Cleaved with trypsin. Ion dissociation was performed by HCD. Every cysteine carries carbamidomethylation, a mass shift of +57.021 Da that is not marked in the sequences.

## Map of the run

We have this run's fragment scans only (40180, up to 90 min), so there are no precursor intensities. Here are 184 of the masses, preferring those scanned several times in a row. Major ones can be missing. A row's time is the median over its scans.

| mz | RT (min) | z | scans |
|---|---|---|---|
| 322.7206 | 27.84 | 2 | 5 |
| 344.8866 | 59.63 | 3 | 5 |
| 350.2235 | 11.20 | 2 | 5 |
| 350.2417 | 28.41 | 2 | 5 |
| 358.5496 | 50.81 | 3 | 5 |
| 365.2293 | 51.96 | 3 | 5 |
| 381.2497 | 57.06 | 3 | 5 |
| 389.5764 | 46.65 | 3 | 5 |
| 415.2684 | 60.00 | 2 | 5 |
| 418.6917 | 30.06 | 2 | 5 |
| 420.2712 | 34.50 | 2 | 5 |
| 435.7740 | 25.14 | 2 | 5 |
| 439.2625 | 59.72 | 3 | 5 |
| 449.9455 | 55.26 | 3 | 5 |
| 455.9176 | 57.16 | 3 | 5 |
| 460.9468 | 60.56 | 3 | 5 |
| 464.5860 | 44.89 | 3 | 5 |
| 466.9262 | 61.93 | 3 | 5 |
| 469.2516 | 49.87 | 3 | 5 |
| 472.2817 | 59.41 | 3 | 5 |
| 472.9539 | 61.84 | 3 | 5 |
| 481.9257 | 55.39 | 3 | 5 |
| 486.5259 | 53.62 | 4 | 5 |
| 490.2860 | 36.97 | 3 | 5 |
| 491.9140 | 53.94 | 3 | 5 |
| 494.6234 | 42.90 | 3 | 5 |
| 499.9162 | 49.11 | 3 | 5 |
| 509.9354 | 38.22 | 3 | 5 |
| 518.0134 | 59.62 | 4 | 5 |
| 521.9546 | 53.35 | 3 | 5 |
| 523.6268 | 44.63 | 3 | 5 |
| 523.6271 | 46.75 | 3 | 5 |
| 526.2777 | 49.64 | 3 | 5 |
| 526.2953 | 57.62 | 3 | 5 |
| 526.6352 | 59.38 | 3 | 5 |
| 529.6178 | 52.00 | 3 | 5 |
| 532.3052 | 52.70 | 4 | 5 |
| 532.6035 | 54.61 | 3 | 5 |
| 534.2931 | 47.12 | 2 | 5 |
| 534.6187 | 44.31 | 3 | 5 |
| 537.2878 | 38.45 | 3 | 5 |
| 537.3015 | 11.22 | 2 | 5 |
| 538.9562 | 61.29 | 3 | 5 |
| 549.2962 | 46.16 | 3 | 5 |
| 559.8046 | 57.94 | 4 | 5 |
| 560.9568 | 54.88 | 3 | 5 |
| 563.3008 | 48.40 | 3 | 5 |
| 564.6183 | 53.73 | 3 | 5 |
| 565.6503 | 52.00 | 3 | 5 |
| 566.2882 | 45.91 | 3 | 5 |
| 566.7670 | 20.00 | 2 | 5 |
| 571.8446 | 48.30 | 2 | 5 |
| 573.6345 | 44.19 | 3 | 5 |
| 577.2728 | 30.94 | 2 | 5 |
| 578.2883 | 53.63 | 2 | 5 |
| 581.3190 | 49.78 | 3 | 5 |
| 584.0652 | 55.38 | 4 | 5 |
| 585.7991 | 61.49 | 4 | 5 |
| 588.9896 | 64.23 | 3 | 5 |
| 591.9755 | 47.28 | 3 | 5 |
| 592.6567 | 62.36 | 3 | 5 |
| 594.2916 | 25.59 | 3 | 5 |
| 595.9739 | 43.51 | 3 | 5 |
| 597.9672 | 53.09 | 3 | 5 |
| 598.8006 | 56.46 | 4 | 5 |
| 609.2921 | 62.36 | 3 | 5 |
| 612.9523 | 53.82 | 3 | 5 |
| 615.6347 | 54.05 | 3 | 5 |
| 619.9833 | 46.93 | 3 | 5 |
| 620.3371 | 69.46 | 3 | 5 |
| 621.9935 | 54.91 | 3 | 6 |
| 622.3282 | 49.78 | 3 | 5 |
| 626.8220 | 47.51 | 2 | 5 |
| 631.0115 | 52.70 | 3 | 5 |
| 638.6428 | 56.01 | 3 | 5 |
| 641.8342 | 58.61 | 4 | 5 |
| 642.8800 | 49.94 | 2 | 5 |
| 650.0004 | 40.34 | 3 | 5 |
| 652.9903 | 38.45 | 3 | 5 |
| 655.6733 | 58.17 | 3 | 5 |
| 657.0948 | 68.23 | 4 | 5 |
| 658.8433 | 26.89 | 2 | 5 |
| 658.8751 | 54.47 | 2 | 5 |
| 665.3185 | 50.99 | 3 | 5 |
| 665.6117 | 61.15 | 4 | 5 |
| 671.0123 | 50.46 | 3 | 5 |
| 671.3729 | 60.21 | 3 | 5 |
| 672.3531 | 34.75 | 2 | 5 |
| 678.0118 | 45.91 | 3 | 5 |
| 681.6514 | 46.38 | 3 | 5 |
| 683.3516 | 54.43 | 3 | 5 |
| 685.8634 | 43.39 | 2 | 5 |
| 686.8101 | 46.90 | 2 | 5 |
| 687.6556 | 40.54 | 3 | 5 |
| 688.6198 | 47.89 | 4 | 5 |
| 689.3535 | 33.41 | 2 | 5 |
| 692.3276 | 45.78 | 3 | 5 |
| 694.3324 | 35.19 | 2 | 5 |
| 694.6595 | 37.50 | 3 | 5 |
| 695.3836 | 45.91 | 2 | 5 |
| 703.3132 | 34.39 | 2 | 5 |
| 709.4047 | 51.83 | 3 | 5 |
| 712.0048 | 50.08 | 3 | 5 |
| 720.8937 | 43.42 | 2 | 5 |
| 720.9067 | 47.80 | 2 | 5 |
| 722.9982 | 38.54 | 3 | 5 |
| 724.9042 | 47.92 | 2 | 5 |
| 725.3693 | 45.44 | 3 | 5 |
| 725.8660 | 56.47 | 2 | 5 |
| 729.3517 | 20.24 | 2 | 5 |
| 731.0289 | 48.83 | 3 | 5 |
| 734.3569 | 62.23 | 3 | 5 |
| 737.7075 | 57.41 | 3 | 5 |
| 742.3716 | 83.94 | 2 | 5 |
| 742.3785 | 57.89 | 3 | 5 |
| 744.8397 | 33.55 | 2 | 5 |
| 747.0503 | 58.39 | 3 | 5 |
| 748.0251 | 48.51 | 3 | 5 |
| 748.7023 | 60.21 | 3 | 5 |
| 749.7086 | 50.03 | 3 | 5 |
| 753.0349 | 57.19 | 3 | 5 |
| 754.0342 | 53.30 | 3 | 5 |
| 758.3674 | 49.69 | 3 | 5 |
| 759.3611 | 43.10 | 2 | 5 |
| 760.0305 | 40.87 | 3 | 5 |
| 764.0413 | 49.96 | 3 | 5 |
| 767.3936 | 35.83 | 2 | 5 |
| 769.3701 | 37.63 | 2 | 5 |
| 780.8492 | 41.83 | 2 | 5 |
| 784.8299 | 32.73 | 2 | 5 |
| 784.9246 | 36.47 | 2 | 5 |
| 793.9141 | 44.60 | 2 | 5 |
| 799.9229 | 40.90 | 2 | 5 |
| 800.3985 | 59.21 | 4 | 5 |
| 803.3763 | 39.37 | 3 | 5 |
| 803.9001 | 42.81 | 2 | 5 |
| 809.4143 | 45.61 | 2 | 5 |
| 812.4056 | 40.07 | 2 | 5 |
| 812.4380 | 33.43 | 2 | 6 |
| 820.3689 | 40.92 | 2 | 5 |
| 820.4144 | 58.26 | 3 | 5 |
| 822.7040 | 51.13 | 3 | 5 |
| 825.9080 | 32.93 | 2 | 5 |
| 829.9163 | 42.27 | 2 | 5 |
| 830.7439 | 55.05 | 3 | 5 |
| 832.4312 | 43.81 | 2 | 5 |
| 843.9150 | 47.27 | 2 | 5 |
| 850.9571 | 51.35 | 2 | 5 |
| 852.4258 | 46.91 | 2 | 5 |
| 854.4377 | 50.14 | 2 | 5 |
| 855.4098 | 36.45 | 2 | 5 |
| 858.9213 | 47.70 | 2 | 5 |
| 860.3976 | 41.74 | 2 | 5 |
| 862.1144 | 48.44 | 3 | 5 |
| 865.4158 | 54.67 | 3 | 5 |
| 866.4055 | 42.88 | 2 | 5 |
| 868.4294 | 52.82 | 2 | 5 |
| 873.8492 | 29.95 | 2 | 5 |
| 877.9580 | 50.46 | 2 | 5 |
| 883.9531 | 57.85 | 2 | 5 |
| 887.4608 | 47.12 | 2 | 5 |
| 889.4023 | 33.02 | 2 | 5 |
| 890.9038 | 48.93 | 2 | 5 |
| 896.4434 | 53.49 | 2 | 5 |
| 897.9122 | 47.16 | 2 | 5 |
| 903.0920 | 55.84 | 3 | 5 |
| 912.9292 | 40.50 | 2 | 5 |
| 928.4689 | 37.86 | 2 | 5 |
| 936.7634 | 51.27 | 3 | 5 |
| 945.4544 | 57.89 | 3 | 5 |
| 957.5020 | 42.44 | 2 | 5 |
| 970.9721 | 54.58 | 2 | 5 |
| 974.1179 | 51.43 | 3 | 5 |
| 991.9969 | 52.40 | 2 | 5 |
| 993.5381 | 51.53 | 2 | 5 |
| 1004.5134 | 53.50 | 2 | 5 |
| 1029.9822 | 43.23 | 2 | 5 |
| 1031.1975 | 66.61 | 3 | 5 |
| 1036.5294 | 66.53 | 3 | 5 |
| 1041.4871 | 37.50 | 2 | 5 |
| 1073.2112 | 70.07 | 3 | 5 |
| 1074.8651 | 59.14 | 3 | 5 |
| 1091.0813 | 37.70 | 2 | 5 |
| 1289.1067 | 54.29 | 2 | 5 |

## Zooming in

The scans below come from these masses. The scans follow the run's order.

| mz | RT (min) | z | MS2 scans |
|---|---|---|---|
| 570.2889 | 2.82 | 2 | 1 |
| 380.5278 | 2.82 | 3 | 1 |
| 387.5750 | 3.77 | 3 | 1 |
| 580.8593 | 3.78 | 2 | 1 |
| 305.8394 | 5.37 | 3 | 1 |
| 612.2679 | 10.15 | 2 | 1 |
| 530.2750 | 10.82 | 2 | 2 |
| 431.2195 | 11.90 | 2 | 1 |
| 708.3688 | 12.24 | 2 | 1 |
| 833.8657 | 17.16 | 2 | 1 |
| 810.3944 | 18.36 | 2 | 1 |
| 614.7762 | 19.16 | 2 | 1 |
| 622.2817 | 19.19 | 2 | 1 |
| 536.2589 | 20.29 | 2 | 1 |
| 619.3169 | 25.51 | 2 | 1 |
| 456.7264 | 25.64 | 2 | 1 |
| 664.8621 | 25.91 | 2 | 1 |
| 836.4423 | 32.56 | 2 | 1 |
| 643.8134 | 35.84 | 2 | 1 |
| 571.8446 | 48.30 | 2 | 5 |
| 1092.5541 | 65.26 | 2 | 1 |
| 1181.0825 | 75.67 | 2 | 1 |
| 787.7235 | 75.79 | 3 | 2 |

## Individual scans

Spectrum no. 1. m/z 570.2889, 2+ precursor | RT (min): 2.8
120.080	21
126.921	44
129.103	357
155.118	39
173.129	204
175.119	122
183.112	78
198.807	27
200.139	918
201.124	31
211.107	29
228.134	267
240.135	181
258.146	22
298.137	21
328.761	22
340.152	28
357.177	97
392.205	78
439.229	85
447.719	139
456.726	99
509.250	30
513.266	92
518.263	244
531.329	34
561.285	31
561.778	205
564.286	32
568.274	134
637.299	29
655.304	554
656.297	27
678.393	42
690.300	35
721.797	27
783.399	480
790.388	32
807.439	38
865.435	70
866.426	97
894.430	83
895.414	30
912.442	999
Matched peaks: 175.119 = y1; 439.229 = y3; 568.274 = y4; 655.304 = y5; 783.399 = y6; 392.205 = y6^2+; 912.442 = y7; 456.726 = y7^2+; 513.266 = y8^2+; 228.134 = b2; 357.177 = b3; 637.299 = y5-H2O; 894.430 = y7-H2O; 895.414 = y7-NH3; 447.719 = y7-H2O^2+; 211.107 = b2-NH3; 340.152 = b3-NH3; 200.139 = a2; 561.285 = prec-H2O^2+; 561.778 = prec-NH3^2+; 240.135 = int EK-H2O; 258.146 = int EK
Leading candidate: NIEKSETYR [0.99]

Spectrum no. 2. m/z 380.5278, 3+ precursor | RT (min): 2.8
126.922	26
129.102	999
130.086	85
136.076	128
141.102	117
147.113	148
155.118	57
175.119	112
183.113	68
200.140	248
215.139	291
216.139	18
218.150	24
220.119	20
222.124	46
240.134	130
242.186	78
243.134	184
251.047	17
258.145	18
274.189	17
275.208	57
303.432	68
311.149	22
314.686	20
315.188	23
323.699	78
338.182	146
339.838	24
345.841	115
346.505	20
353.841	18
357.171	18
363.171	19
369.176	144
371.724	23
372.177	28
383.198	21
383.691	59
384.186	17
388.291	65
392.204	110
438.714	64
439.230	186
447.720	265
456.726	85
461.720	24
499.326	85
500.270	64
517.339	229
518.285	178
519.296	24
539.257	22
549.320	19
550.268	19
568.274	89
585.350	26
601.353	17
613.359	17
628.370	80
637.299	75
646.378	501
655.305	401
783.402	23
The same neutral mass as scan 1, in a different charge state and at about the same time. The peaks in common include scan 1's y1, y3, y4, y5, y6, y6^2+ and y7^2+.
Matched peaks: 175.119 = y1; 338.182 = y2; 439.230 = y3; 220.119 = y3^2+; 568.274 = y4; 655.305 = y5; 783.402 = y6; 392.204 = y6^2+; 456.726 = y7^2+; 550.268 = y4-H2O; 637.299 = y5-H2O; 383.198 = y6-H2O^2+; 383.691 = y6-NH3^2+; 447.720 = y7-H2O^2+; 200.140 = a2; 136.076 = imm(Y)
Leading candidate: NIEKSETYR [0.99]

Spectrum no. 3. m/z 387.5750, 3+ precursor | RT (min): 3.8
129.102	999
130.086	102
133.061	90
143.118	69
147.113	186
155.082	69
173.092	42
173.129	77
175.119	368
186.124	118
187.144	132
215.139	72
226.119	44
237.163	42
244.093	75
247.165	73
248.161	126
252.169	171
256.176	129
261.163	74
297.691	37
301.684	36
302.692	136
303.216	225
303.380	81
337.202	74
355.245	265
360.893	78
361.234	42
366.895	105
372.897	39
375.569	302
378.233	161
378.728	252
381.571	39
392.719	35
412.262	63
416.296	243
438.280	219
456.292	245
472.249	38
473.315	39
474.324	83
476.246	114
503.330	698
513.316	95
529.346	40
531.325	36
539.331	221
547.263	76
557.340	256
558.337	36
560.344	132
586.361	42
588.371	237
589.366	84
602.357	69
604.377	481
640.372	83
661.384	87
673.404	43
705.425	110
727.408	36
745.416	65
Matched peaks: 175.119 = y1; 303.216 = y2; 416.296 = y3; 503.330 = y4; 252.169 = y4^2+; 604.377 = y5; 302.692 = y5^2+; 705.425 = y6; 256.176 = b2; 355.245 = b3; 456.292 = b4; 557.340 = b5; 745.416 = b7; 586.361 = y5-H2O; 438.280 = b4-H2O; 539.331 = b5-H2O; 640.372 = b6-H2O; 727.408 = b7-H2O; 529.346 = a5; 381.571 = prec-H2O^3+
Leading candidate: RVVTTTSIKR [0.99]

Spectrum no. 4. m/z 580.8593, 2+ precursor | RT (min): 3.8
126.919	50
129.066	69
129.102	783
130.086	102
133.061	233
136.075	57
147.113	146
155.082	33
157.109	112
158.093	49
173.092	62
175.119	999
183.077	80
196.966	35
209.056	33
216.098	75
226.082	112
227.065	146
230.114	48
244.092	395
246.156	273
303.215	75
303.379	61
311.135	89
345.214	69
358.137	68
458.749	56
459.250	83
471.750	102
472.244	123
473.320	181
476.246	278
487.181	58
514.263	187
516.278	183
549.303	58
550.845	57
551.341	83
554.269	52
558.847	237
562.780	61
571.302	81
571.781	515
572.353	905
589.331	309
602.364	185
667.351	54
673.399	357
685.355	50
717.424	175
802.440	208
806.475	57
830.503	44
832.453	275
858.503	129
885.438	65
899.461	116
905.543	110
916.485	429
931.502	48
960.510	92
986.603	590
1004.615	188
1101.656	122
Matched peaks: 175.119 = y1; 303.215 = y2; 806.475 = y7; 905.543 = y8; 1004.615 = y9; 858.503 = b8; 986.603 = b9; 157.109 = y1-H2O; 158.093 = y1-NH3; 572.353 = prec-NH3^2+
Leading candidate: RVVTTTSIKR [0.99]

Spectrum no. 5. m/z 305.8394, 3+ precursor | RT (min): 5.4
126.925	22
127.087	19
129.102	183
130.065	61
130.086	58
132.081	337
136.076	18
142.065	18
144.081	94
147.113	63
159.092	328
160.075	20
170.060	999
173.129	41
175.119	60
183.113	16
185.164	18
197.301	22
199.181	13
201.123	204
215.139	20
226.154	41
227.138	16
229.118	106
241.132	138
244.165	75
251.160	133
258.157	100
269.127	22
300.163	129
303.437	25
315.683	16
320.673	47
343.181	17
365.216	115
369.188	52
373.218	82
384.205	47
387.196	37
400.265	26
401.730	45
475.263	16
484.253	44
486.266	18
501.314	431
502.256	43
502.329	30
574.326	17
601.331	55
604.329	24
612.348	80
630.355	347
Matched peaks: 147.113 = y1; 244.165 = y2; 400.265 = y3; 501.314 = y4; 251.160 = y4^2+; 630.355 = y5; 315.683 = y5^2+; 365.216 = y6^2+; 129.102 = y1-H2O; 130.086 = y1-NH3; 226.154 = y2-H2O; 227.138 = y2-NH3; 612.348 = y5-H2O; 258.157 = a2; 300.163 = prec-NH3^3+; 369.188 = int ETR-H2O; 387.196 = int ETR; 484.253 = int ETRP; 486.266 = int VETR; 159.092 = imm(W)
Leading candidate: WVETRPK [0.99]

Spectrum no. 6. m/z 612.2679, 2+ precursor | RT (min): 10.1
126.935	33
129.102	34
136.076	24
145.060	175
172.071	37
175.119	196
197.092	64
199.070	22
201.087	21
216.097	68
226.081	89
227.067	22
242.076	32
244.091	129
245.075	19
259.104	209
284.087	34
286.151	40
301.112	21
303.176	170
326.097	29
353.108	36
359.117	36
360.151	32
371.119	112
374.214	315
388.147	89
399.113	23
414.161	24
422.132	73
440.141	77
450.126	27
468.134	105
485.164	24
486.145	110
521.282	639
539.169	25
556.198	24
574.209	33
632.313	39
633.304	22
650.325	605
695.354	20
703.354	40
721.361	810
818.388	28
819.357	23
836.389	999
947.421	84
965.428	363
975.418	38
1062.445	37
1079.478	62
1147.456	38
Matched peaks: 175.119 = y1; 303.176 = y2; 374.214 = y3; 521.282 = y4; 650.325 = y5; 721.361 = y6; 836.389 = y7; 965.428 = y8; 1079.478 = y9; 145.060 = b2; 259.104 = b3; 388.147 = b4; 574.209 = b6; 286.151 = y2-NH3; 632.313 = y5-H2O; 633.304 = y5-NH3; 703.354 = y6-H2O; 819.357 = y7-NH3; 947.421 = y8-H2O; 1062.445 = y9-NH3; 242.076 = b3-NH3; 371.119 = b4-NH3; 485.164 = b5-H2O; 486.145 = b5-NH3; 556.198 = b6-H2O; 360.151 = a4; 172.071 = int GN; 201.087 = int AE; 216.097 = int NE-CO; 226.081 = int NE-H2O; 227.067 = int ED-H2O; 244.091 = int NE; 245.075 = int ED; 301.112 = int GNE; 359.117 = int NED
Leading candidate: SGNEDAEFAQR [0.99]

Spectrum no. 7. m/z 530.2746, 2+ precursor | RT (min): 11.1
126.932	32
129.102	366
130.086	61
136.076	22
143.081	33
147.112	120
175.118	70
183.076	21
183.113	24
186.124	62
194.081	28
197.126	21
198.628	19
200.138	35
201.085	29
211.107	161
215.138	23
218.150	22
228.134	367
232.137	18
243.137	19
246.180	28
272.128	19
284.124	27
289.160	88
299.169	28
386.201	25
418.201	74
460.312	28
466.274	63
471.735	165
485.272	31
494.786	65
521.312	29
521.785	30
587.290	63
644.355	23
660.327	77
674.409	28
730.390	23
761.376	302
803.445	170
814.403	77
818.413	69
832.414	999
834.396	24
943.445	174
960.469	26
Matched peaks: 175.118 = y1; 289.160 = y2; 418.201 = y3; 660.327 = y5; 761.376 = y6; 832.414 = y7; 960.469 = y8; 228.134 = b2; 299.169 = b3; 814.403 = y7-H2O; 943.445 = y8-NH3; 471.735 = y8-H2O^2+; 211.107 = b2-NH3; 200.138 = a2
Leading candidate: VQATELENR [0.99]

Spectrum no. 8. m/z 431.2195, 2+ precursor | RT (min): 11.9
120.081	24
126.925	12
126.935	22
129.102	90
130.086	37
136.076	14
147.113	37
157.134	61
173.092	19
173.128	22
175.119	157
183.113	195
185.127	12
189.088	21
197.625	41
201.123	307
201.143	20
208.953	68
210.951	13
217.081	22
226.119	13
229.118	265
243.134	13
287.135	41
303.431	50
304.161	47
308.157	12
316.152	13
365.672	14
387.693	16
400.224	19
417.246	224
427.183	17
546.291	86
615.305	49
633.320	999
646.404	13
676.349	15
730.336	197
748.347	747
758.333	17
Matched peaks: 175.119 = y1; 304.161 = y2; 417.246 = y3; 546.291 = y4; 633.320 = y5; 748.347 = y6; 229.118 = b2; 316.152 = b3; 287.135 = y2-NH3; 615.305 = y5-H2O; 308.157 = y5-H2O^2+; 730.336 = y6-H2O; 365.672 = y6-H2O^2+; 427.183 = b4-H2O; 201.123 = a2; 189.088 = int SE-CO; 217.081 = int SE; 243.134 = int EL
Leading candidate: LDSELER [0.95]

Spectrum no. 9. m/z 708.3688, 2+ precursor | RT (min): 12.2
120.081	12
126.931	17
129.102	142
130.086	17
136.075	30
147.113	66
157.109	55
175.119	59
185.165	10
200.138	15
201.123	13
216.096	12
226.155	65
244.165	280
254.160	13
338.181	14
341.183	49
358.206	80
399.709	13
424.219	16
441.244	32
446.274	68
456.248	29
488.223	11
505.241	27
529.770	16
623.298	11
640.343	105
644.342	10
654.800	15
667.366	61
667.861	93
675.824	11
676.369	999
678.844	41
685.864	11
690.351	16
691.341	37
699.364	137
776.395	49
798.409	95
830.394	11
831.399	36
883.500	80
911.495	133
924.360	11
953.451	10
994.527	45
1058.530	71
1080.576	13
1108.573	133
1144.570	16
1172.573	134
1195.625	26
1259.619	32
Matched peaks: 147.113 = y1; 244.165 = y2; 358.206 = y3; 505.241 = y4; 776.395 = y7; 1259.619 = y12; 254.160 = b2; 640.343 = b6; 798.409 = b8; 399.709 = b8^2+; 911.495 = b9; 456.248 = b9^2+; 1058.530 = b10; 529.770 = b10^2+; 1172.573 = b11; 129.102 = y1-H2O; 130.086 = y1-NH3; 226.155 = y2-H2O; 341.183 = y3-NH3; 441.244 = y4-CH4SO; 488.223 = y4-NH3; 1144.570 = y11-H2O; 1195.625 = y12-CH4SO; 994.527 = b10-CH4SO; 1108.573 = b11-CH4SO; 883.500 = a9; 676.369 = prec-CH4SO^2+; 699.364 = prec-H2O^2+
Leading candidate: RPISADSAIM(ox)NPK [0.99]

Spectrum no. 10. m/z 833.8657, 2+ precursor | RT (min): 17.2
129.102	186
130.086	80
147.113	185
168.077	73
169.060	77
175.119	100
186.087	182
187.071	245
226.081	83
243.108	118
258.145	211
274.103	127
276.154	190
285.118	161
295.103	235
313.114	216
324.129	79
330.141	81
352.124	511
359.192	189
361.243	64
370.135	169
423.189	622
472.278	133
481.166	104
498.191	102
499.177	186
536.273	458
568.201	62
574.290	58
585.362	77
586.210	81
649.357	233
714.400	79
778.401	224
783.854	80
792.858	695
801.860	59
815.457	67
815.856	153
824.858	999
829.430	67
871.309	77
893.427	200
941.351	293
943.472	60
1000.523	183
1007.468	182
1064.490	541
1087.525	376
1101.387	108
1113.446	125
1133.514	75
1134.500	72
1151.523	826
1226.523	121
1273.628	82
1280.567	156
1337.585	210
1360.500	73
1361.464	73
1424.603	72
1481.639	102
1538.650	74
Matched peaks: 147.113 = y1; 276.154 = y2; 423.189 = y3; 536.273 = y4; 649.357 = y5; 778.401 = y6; 893.427 = y7; 1007.468 = y8; 1064.490 = y9; 1151.523 = y10; 1280.567 = y11; 1337.585 = y12; 1481.639 = y14; 1538.650 = y15; 186.087 = b2; 243.108 = b3; 330.141 = b4; 129.102 = y1-H2O; 130.086 = y1-NH3; 258.145 = y2-H2O; 359.192 = y3-CH4SO; 472.278 = y4-CH4SO; 585.362 = y5-CH4SO; 714.400 = y6-CH4SO; 829.430 = y7-CH4SO; 943.472 = y8-CH4SO; 1087.525 = y10-CH4SO; 1133.514 = y10-H2O; 1134.500 = y10-NH3; 168.077 = b2-H2O; 169.060 = b2-NH3; 226.081 = b3-NH3; 313.114 = b4-NH3; 370.135 = b5-NH3; 498.191 = b6-H2O; 499.177 = b6-NH3; 586.210 = b7-NH3; 871.309 = b10-H2O; 1113.446 = b12-H2O; 1226.523 = b13-H2O; 801.860 = prec-CH4SO^2+; 824.858 = prec-H2O^2+; 187.071 = int GE; 274.103 = int SGE
Leading candidate: QGGSGESGNDELLM(ox)EK [0.99]

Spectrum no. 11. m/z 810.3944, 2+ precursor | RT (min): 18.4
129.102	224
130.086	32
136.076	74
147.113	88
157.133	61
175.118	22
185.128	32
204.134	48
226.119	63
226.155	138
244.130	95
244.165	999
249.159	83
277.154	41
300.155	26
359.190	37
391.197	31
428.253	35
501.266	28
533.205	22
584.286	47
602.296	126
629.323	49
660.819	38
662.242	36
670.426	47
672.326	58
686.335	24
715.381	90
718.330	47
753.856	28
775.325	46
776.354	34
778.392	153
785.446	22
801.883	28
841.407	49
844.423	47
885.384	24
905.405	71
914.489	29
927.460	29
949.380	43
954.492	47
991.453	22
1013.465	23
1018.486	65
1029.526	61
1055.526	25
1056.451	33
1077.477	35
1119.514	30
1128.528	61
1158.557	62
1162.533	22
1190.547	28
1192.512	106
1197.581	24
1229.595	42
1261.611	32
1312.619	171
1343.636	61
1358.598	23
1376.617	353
Matched peaks: 147.113 = y1; 204.134 = y2; 670.426 = y7; 785.446 = y8; 914.489 = y9; 1029.526 = y10; 1158.557 = y11; 1229.595 = y12; 1343.636 = y13; 672.326 = y13^2+; 753.856 = y14^2+; 277.154 = b2; 391.197 = b3; 129.102 = y1-H2O; 130.086 = y1-NH3; 249.159 = a2; 801.883 = prec-NH3^2+; 136.076 = imm(Y)
Leading candidate: LYNAEDEDAGPLKGK [0.90]

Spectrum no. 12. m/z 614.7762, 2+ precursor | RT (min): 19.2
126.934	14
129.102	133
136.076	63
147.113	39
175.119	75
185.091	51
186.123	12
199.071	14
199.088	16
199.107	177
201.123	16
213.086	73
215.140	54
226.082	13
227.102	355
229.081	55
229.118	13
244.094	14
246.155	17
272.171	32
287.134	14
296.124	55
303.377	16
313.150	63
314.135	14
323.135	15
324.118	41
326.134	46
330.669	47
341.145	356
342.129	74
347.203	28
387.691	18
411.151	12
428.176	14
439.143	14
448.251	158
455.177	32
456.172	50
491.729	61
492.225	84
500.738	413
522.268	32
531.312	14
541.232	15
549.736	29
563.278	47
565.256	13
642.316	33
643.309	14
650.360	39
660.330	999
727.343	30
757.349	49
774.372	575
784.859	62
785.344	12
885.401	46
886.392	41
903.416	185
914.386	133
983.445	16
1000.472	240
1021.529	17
Matched peaks: 175.119 = y1; 246.155 = y2; 347.203 = y3; 448.251 = y4; 563.278 = y5; 660.330 = y6; 330.669 = y6^2+; 774.372 = y7; 387.691 = y7^2+; 903.416 = y8; 1000.472 = y9; 500.738 = y9^2+; 229.081 = b2; 326.134 = b3; 455.177 = b4; 642.316 = y6-H2O; 643.309 = y6-NH3; 757.349 = y7-NH3; 885.401 = y8-H2O; 886.392 = y8-NH3; 983.445 = y9-NH3; 491.729 = y9-H2O^2+; 492.225 = y9-NH3^2+; 549.736 = y10-NH3^2+; 185.091 = int DP-CO; 199.107 = int PE-CO; 213.086 = int DP; 226.082 = int EN-H2O; 227.102 = int PE; 244.094 = int EN; 296.124 = int PDT-H2O; 314.135 = int PDT; 323.135 = int PEN-H2O; 324.118 = int DPE-H2O; 341.145 = int PEN; 342.129 = int DPE; 428.176 = int NPDT; 456.172 = int DPEN
Leading candidate: (ac)-ADPENPDTTAR [0.99]

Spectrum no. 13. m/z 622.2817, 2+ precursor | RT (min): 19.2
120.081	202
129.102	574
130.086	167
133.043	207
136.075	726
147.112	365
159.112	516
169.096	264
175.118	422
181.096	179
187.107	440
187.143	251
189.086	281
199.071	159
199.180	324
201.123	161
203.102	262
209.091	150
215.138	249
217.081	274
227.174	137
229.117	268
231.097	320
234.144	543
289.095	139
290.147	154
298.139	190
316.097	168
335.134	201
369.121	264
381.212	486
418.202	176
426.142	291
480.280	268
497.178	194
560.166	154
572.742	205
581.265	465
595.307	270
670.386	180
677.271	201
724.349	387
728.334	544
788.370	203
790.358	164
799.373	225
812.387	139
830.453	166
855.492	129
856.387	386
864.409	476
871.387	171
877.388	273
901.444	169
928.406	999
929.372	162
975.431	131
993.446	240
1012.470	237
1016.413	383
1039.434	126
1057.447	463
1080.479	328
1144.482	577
Matched peaks: 147.112 = y1; 234.144 = y2; 381.212 = y3; 480.280 = y4; 595.307 = y5; 724.349 = y6; 871.387 = y7; 928.406 = y8; 1057.447 = y9; 1144.482 = y10; 572.742 = y10^2+; 187.107 = b2; 129.102 = y1-H2O; 130.086 = y1-NH3; 864.409 = y8-CH4SO; 993.446 = y9-CH4SO; 1039.434 = y9-H2O; 1080.479 = y10-CH4SO; 169.096 = b2-H2O; 298.139 = b3-H2O; 159.112 = a2; 120.081 = imm(F)
Leading candidate: VSEGM(ox)EDVFSK [0.99]

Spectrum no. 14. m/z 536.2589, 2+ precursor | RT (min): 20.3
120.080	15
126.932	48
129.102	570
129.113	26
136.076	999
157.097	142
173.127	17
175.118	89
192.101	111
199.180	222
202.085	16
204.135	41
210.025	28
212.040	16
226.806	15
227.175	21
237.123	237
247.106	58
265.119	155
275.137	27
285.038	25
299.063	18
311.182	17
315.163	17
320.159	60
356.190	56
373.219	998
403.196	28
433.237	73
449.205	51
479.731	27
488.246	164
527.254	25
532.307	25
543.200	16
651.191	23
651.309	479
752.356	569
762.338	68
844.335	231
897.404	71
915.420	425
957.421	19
Matched peaks: 175.118 = y1; 373.219 = y3; 488.246 = y4; 651.309 = y5; 752.356 = y6; 915.420 = y7; 157.097 = b2; 320.159 = b3; 897.404 = b8; 356.190 = y3-NH3; 449.205 = y7-H2O^2+; 403.196 = b4-H2O; 129.102 = a2; 527.254 = prec-H2O^2+; 237.123 = int YT-CO; 247.106 = int YT-H2O; 265.119 = int YT; 129.113 = imm(R); 136.076 = imm(Y)
Leading candidate: GVYTYDPTR [0.99]

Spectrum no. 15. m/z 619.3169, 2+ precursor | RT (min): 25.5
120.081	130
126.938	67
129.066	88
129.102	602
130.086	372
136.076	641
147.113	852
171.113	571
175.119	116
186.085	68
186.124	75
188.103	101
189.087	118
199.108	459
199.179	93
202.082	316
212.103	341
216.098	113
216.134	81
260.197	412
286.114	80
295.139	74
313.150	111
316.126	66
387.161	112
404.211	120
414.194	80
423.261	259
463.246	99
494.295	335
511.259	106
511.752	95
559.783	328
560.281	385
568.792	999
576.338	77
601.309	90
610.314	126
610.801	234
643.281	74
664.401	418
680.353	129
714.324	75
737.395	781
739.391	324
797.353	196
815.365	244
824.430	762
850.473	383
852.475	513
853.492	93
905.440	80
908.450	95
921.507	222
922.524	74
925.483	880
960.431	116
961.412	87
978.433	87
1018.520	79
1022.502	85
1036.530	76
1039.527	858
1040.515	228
Matched peaks: 147.113 = y1; 260.197 = y2; 423.261 = y3; 494.295 = y4; 664.401 = y6; 824.430 = y7; 925.483 = y8; 463.246 = y8^2+; 1039.527 = y9; 568.792 = y10^2+; 199.108 = b2; 313.150 = b3; 414.194 = b4; 815.365 = b8; 978.433 = b9; 129.102 = y1-H2O; 130.086 = y1-NH3; 404.211 = y7-NH3^2+; 908.450 = y8-NH3; 1022.502 = y9-NH3; 511.259 = y9-H2O^2+; 511.752 = y9-NH3^2+; 559.783 = y10-H2O^2+; 560.281 = y10-NH3^2+; 295.139 = b3-H2O; 797.353 = b8-H2O; 960.431 = b9-H2O; 961.412 = b9-NH3; 171.113 = a2; 610.314 = prec-H2O^2+; 610.801 = prec-NH3^2+; 188.103 = int NT-CO; 212.103 = int PN; 216.098 = int NT; 136.076 = imm(Y)
Leading candidate: TPNTCGIAYIK [0.99]

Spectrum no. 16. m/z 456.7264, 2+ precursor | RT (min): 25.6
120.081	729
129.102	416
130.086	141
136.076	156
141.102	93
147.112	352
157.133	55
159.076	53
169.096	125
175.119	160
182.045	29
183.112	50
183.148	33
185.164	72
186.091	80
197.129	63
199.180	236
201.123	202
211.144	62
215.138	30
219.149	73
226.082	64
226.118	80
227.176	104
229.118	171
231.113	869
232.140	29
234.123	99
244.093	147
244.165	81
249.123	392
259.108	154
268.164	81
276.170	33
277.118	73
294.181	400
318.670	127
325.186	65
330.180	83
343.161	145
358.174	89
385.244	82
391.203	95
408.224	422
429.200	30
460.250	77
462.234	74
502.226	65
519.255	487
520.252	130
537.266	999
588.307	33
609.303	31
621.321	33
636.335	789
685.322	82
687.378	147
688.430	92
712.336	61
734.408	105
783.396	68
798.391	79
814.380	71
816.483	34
Matched peaks: 147.112 = y1; 294.181 = y2; 408.224 = y3; 537.266 = y4; 636.335 = y5; 318.670 = y5^2+; 783.396 = y6; 277.118 = b2; 129.102 = y1-H2O; 130.086 = y1-NH3; 276.170 = y2-H2O; 519.255 = y4-H2O; 259.108 = b2-H2O; 358.174 = b3-H2O; 249.123 = a2; 201.123 = int VE-CO; 226.082 = int EN-H2O; 229.118 = int VE; 244.093 = int EN; 343.161 = int VEN; 120.081 = imm(F)
Leading candidate: EFVENFK [0.99]

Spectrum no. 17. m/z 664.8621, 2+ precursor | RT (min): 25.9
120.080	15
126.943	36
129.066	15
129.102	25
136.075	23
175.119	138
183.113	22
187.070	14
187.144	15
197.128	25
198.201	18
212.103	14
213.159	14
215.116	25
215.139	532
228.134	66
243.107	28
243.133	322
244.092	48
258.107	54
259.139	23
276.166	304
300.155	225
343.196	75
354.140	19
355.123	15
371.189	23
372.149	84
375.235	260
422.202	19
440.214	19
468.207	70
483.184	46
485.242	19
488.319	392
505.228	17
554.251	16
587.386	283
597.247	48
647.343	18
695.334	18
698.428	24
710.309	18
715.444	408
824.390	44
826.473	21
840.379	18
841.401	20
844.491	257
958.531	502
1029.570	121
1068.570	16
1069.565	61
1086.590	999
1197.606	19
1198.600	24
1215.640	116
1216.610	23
Matched peaks: 175.119 = y1; 276.166 = y2; 375.235 = y3; 488.319 = y4; 587.386 = y5; 715.444 = y6; 844.491 = y7; 958.531 = y8; 1029.570 = y9; 1086.590 = y10; 1215.640 = y11; 243.133 = b2; 300.155 = b3; 371.189 = b4; 841.401 = b8; 259.139 = y2-NH3; 826.473 = y7-H2O; 1068.570 = y10-H2O; 1069.565 = y10-NH3; 1198.600 = y11-NH3; 468.207 = b5-NH3; 597.247 = b6-NH3; 215.139 = a2; 343.196 = a4; 129.066 = int GA; 187.070 = int EG; 213.159 = int VL; 228.134 = int QV; 243.107 = int GAN; 244.092 = int NE; 258.107 = int EQ; 354.140 = int NEQ-H2O; 372.149 = int NEQ
Leading candidate: LEGANEQVLVTR [0.99]

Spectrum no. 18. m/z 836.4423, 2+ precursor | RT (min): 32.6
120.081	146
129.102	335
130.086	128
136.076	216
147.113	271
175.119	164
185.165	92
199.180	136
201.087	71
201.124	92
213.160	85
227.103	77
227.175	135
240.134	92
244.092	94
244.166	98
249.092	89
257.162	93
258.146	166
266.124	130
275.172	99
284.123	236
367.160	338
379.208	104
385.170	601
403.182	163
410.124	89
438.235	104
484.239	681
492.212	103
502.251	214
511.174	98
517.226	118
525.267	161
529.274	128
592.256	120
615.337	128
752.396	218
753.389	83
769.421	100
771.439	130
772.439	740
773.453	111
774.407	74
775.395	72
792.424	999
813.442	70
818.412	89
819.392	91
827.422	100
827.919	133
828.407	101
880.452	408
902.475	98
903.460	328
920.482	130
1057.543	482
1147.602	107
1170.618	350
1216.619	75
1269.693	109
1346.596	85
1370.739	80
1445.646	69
Matched peaks: 147.113 = y1; 275.172 = y2; 438.235 = y3; 525.267 = y4; 792.424 = y7; 920.482 = y8; 1057.543 = y9; 529.274 = y9^2+; 1170.618 = y10; 1269.693 = y11; 1370.739 = y12; 201.087 = b2; 403.182 = b4; 502.251 = b5; 615.337 = b6; 752.396 = b7; 880.452 = b8; 1147.602 = b11; 129.102 = y1-H2O; 130.086 = y1-NH3; 257.162 = y2-H2O; 258.146 = y2-NH3; 774.407 = y7-H2O; 775.395 = y7-NH3; 902.475 = y8-H2O; 903.460 = y8-NH3; 284.123 = b3-H2O; 385.170 = b4-H2O; 484.239 = b5-H2O; 827.919 = prec-NH3^2+; 185.165 = int VI-CO; 201.124 = int TV; 213.160 = int VI; 266.124 = int HQ; 379.208 = int IHQ; 136.076 = imm(Y)
Leading candidate: (ac)-ASTTVIHQPGLSYQK [0.99]

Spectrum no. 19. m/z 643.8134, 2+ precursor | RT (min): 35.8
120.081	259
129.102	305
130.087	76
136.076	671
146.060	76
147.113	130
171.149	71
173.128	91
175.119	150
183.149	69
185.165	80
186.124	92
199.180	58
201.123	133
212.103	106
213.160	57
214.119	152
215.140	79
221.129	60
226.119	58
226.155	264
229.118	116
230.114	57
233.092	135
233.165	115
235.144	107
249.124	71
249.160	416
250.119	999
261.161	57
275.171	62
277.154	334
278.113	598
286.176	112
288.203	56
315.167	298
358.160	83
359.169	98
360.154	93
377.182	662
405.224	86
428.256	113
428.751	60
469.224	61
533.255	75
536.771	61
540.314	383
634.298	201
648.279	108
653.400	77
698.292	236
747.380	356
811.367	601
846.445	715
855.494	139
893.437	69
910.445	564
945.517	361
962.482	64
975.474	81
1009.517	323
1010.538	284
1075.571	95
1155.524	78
Matched peaks: 175.119 = y1; 469.224 = y3; 698.292 = y5; 910.445 = y7; 1009.517 = y8; 278.113 = b2; 377.182 = b3; 405.224 = y3-CH4SO; 634.298 = y5-CH4SO; 747.380 = y6-CH4SO; 846.445 = y7-CH4SO; 945.517 = y8-CH4SO; 359.169 = b3-H2O; 360.154 = b3-NH3; 250.119 = a2; 185.165 = int VL-CO; 213.160 = int VL; 120.081 = imm(F); 136.076 = imm(Y)
Leading candidate: NYVVLNDM(ox)FR [0.99]

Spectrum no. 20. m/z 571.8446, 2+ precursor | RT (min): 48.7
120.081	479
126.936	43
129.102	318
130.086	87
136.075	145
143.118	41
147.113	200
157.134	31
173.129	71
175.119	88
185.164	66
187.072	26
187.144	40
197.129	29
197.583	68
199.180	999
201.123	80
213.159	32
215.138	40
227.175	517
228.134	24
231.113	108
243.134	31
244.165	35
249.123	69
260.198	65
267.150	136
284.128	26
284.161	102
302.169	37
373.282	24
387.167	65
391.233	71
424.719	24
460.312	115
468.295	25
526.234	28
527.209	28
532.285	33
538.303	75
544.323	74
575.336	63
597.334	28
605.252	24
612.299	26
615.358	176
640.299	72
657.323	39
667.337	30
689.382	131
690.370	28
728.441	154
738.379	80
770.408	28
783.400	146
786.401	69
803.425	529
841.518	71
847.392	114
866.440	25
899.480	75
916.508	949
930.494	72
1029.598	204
Matched peaks: 147.113 = y1; 260.198 = y2; 373.282 = y3; 460.312 = y4; 575.336 = y5; 689.382 = y6; 803.425 = y7; 916.508 = y8; 1029.598 = y9; 227.175 = b2; 770.408 = b7; 129.102 = y1-H2O; 130.086 = y1-NH3; 786.401 = y7-NH3; 899.480 = y8-NH3; 199.180 = a2; 173.129 = int SL-CO; 201.123 = int SL; 228.134 = int LN
Leading candidate: ILLNNDSLLK [0.99]

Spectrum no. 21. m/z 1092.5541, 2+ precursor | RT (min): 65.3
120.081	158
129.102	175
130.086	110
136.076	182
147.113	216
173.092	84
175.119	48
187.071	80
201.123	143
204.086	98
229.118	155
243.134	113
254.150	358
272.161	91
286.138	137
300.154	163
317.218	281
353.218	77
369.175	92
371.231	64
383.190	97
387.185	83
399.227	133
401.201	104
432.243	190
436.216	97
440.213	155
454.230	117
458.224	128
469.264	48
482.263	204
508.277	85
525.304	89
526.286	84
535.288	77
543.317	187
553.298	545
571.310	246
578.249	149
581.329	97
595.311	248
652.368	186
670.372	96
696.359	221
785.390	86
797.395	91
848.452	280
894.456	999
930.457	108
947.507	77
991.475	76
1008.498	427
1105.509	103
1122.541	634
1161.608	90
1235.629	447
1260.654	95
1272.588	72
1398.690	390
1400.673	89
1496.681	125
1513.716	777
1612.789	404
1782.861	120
Matched peaks: 147.113 = y1; 317.218 = y3; 432.243 = y4; 595.311 = y5; 696.359 = y6; 797.395 = y7; 894.456 = y8; 1008.498 = y9; 1122.541 = y10; 1235.629 = y11; 1398.690 = y12; 1513.716 = y13; 1612.789 = y14; 1782.861 = y16; 173.092 = b2; 272.161 = b3; 401.201 = b4; 458.224 = b5; 571.310 = b6; 670.372 = b7; 785.390 = b8; 129.102 = y1-H2O; 130.086 = y1-NH3; 991.475 = y9-NH3; 1105.509 = y10-NH3; 1496.681 = y13-NH3; 254.150 = b3-H2O; 383.190 = b4-H2O; 440.213 = b5-H2O; 553.298 = b6-H2O; 652.368 = b7-H2O; 930.457 = b9-H2O; 1272.588 = b12-NH3; 543.317 = a6; 187.071 = int EG; 201.123 = int TV; 229.118 = int VE; 286.138 = int VEG; 300.154 = int EGL; 387.185 = int TVEG; 399.227 = int VEGL; 578.249 = int PTTYD; 136.076 = imm(Y)
Leading candidate: ATVEGLVDYLNNPTTYDGLK with an M+1 precursor [0.99]

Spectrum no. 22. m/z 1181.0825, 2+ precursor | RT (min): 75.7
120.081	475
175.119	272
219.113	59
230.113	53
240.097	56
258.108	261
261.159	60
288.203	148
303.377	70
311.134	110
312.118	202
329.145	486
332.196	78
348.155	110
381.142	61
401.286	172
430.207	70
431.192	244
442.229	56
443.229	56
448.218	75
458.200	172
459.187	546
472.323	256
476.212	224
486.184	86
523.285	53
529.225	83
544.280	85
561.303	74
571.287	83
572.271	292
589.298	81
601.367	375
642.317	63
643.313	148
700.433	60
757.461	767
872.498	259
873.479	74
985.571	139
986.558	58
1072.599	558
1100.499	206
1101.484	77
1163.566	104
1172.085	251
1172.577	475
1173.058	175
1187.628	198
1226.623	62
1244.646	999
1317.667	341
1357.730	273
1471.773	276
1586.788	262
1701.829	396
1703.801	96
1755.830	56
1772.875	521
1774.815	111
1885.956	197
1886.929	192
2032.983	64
Matched peaks: 175.119 = y1; 288.203 = y2; 401.286 = y3; 472.323 = y4; 601.367 = y5; 700.433 = y6; 757.461 = y7; 985.571 = y9; 1072.599 = y10; 1187.628 = y11; 1244.646 = y12; 1357.730 = y13; 1471.773 = y14; 1586.788 = y15; 1701.829 = y16; 1772.875 = y17; 1885.956 = y18; 258.108 = b2; 329.145 = b3; 476.212 = b4; 589.298 = b5; 1755.830 = y17-NH3; 240.097 = b2-H2O; 311.134 = b3-H2O; 312.118 = b3-NH3; 458.200 = b4-H2O; 459.187 = b4-NH3; 571.287 = b5-H2O; 572.271 = b5-NH3; 643.313 = b6-NH3; 230.113 = a2; 448.218 = a4; 561.303 = a5; 1172.085 = prec-H2O^2+; 1172.577 = prec-NH3^2+; 219.113 = int AF; 261.159 = int FL; 332.196 = int AFL; 348.155 = int EAF; 120.081 = imm(F)
Leading candidate: QEAFLADDNLGDSLDGVEALIR [0.99]

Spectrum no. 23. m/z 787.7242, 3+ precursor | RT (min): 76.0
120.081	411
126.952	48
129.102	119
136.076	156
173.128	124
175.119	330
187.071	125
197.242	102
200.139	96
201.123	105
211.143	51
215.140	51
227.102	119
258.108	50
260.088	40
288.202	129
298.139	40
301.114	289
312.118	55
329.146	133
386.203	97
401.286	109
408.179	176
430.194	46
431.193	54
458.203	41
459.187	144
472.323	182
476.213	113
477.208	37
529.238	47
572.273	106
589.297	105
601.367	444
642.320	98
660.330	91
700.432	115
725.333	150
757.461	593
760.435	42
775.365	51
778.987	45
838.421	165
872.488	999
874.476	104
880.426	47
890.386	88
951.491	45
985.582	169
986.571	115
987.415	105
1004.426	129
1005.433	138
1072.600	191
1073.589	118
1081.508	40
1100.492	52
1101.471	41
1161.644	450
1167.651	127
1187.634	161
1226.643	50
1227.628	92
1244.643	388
Same neutral mass as scan 22, at another charge and at about the same time. The peaks in common include that scan's y3, y4, y5, y6, y7, y10, y11 and y12.
Matched peaks: 175.119 = y1; 288.202 = y2; 401.286 = y3; 472.323 = y4; 601.367 = y5; 700.432 = y6; 757.461 = y7; 872.488 = y8; 1072.600 = y10; 1187.634 = y11; 1244.643 = y12; 258.108 = b2; 329.146 = b3; 476.213 = b4; 589.297 = b5; 660.330 = b6; 775.365 = b7; 890.386 = b8; 1004.426 = b9; 1226.643 = y12-H2O; 1227.628 = y12-NH3; 312.118 = b3-NH3; 458.203 = b4-H2O; 459.187 = b4-NH3; 572.273 = b5-NH3; 642.320 = b6-H2O; 987.415 = b9-NH3; 1100.492 = b10-NH3; 173.128 = int SL-CO; 187.071 = int AD; 201.123 = int SL; 260.088 = int GDS; 120.081 = imm(F); 1005.433 = b9 isotope
Leading candidate: QEAFLADDNLGDSLDGVEALIR [0.99]

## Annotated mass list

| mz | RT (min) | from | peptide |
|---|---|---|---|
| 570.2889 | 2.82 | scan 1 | NIEKSETYR |
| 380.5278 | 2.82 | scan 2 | NIEKSETYR |
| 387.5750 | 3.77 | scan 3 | RVVTTTSIKR |
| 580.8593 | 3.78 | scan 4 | RVVTTTSIKR |
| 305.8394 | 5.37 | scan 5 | WVETRPK |
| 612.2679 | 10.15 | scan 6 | SGNEDAEFAQR |
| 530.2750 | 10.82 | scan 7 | VQATELENR |
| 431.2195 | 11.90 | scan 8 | LDSELER |
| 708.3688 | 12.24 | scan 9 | RPISADSAIM(ox)NPK |
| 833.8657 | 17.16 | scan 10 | QGGSGESGNDELLM(ox)EK |
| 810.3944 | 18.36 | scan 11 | LYNAEDEDAGPLKGK |
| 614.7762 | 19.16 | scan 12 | (ac)-ADPENPDTTAR |
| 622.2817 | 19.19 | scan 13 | VSEGM(ox)EDVFSK |
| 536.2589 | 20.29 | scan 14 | GVYTYDPTR |
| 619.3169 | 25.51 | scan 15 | TPNTCGIAYIK |
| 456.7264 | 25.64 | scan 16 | EFVENFK |
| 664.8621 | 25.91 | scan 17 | LEGANEQVLVTR |
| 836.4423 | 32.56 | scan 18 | (ac)-ASTTVIHQPGLSYQK |
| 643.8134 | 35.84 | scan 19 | NYVVLNDM(ox)FR |
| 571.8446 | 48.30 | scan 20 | ILLNNDSLLK |
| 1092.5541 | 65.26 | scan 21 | ATVEGLVDYLNNPTTYDGLK with an M+1 precursor |
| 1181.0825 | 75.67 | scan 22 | QEAFLADDNLGDSLDGVEALIR |
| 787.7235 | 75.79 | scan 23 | QEAFLADDNLGDSLDGVEALIR |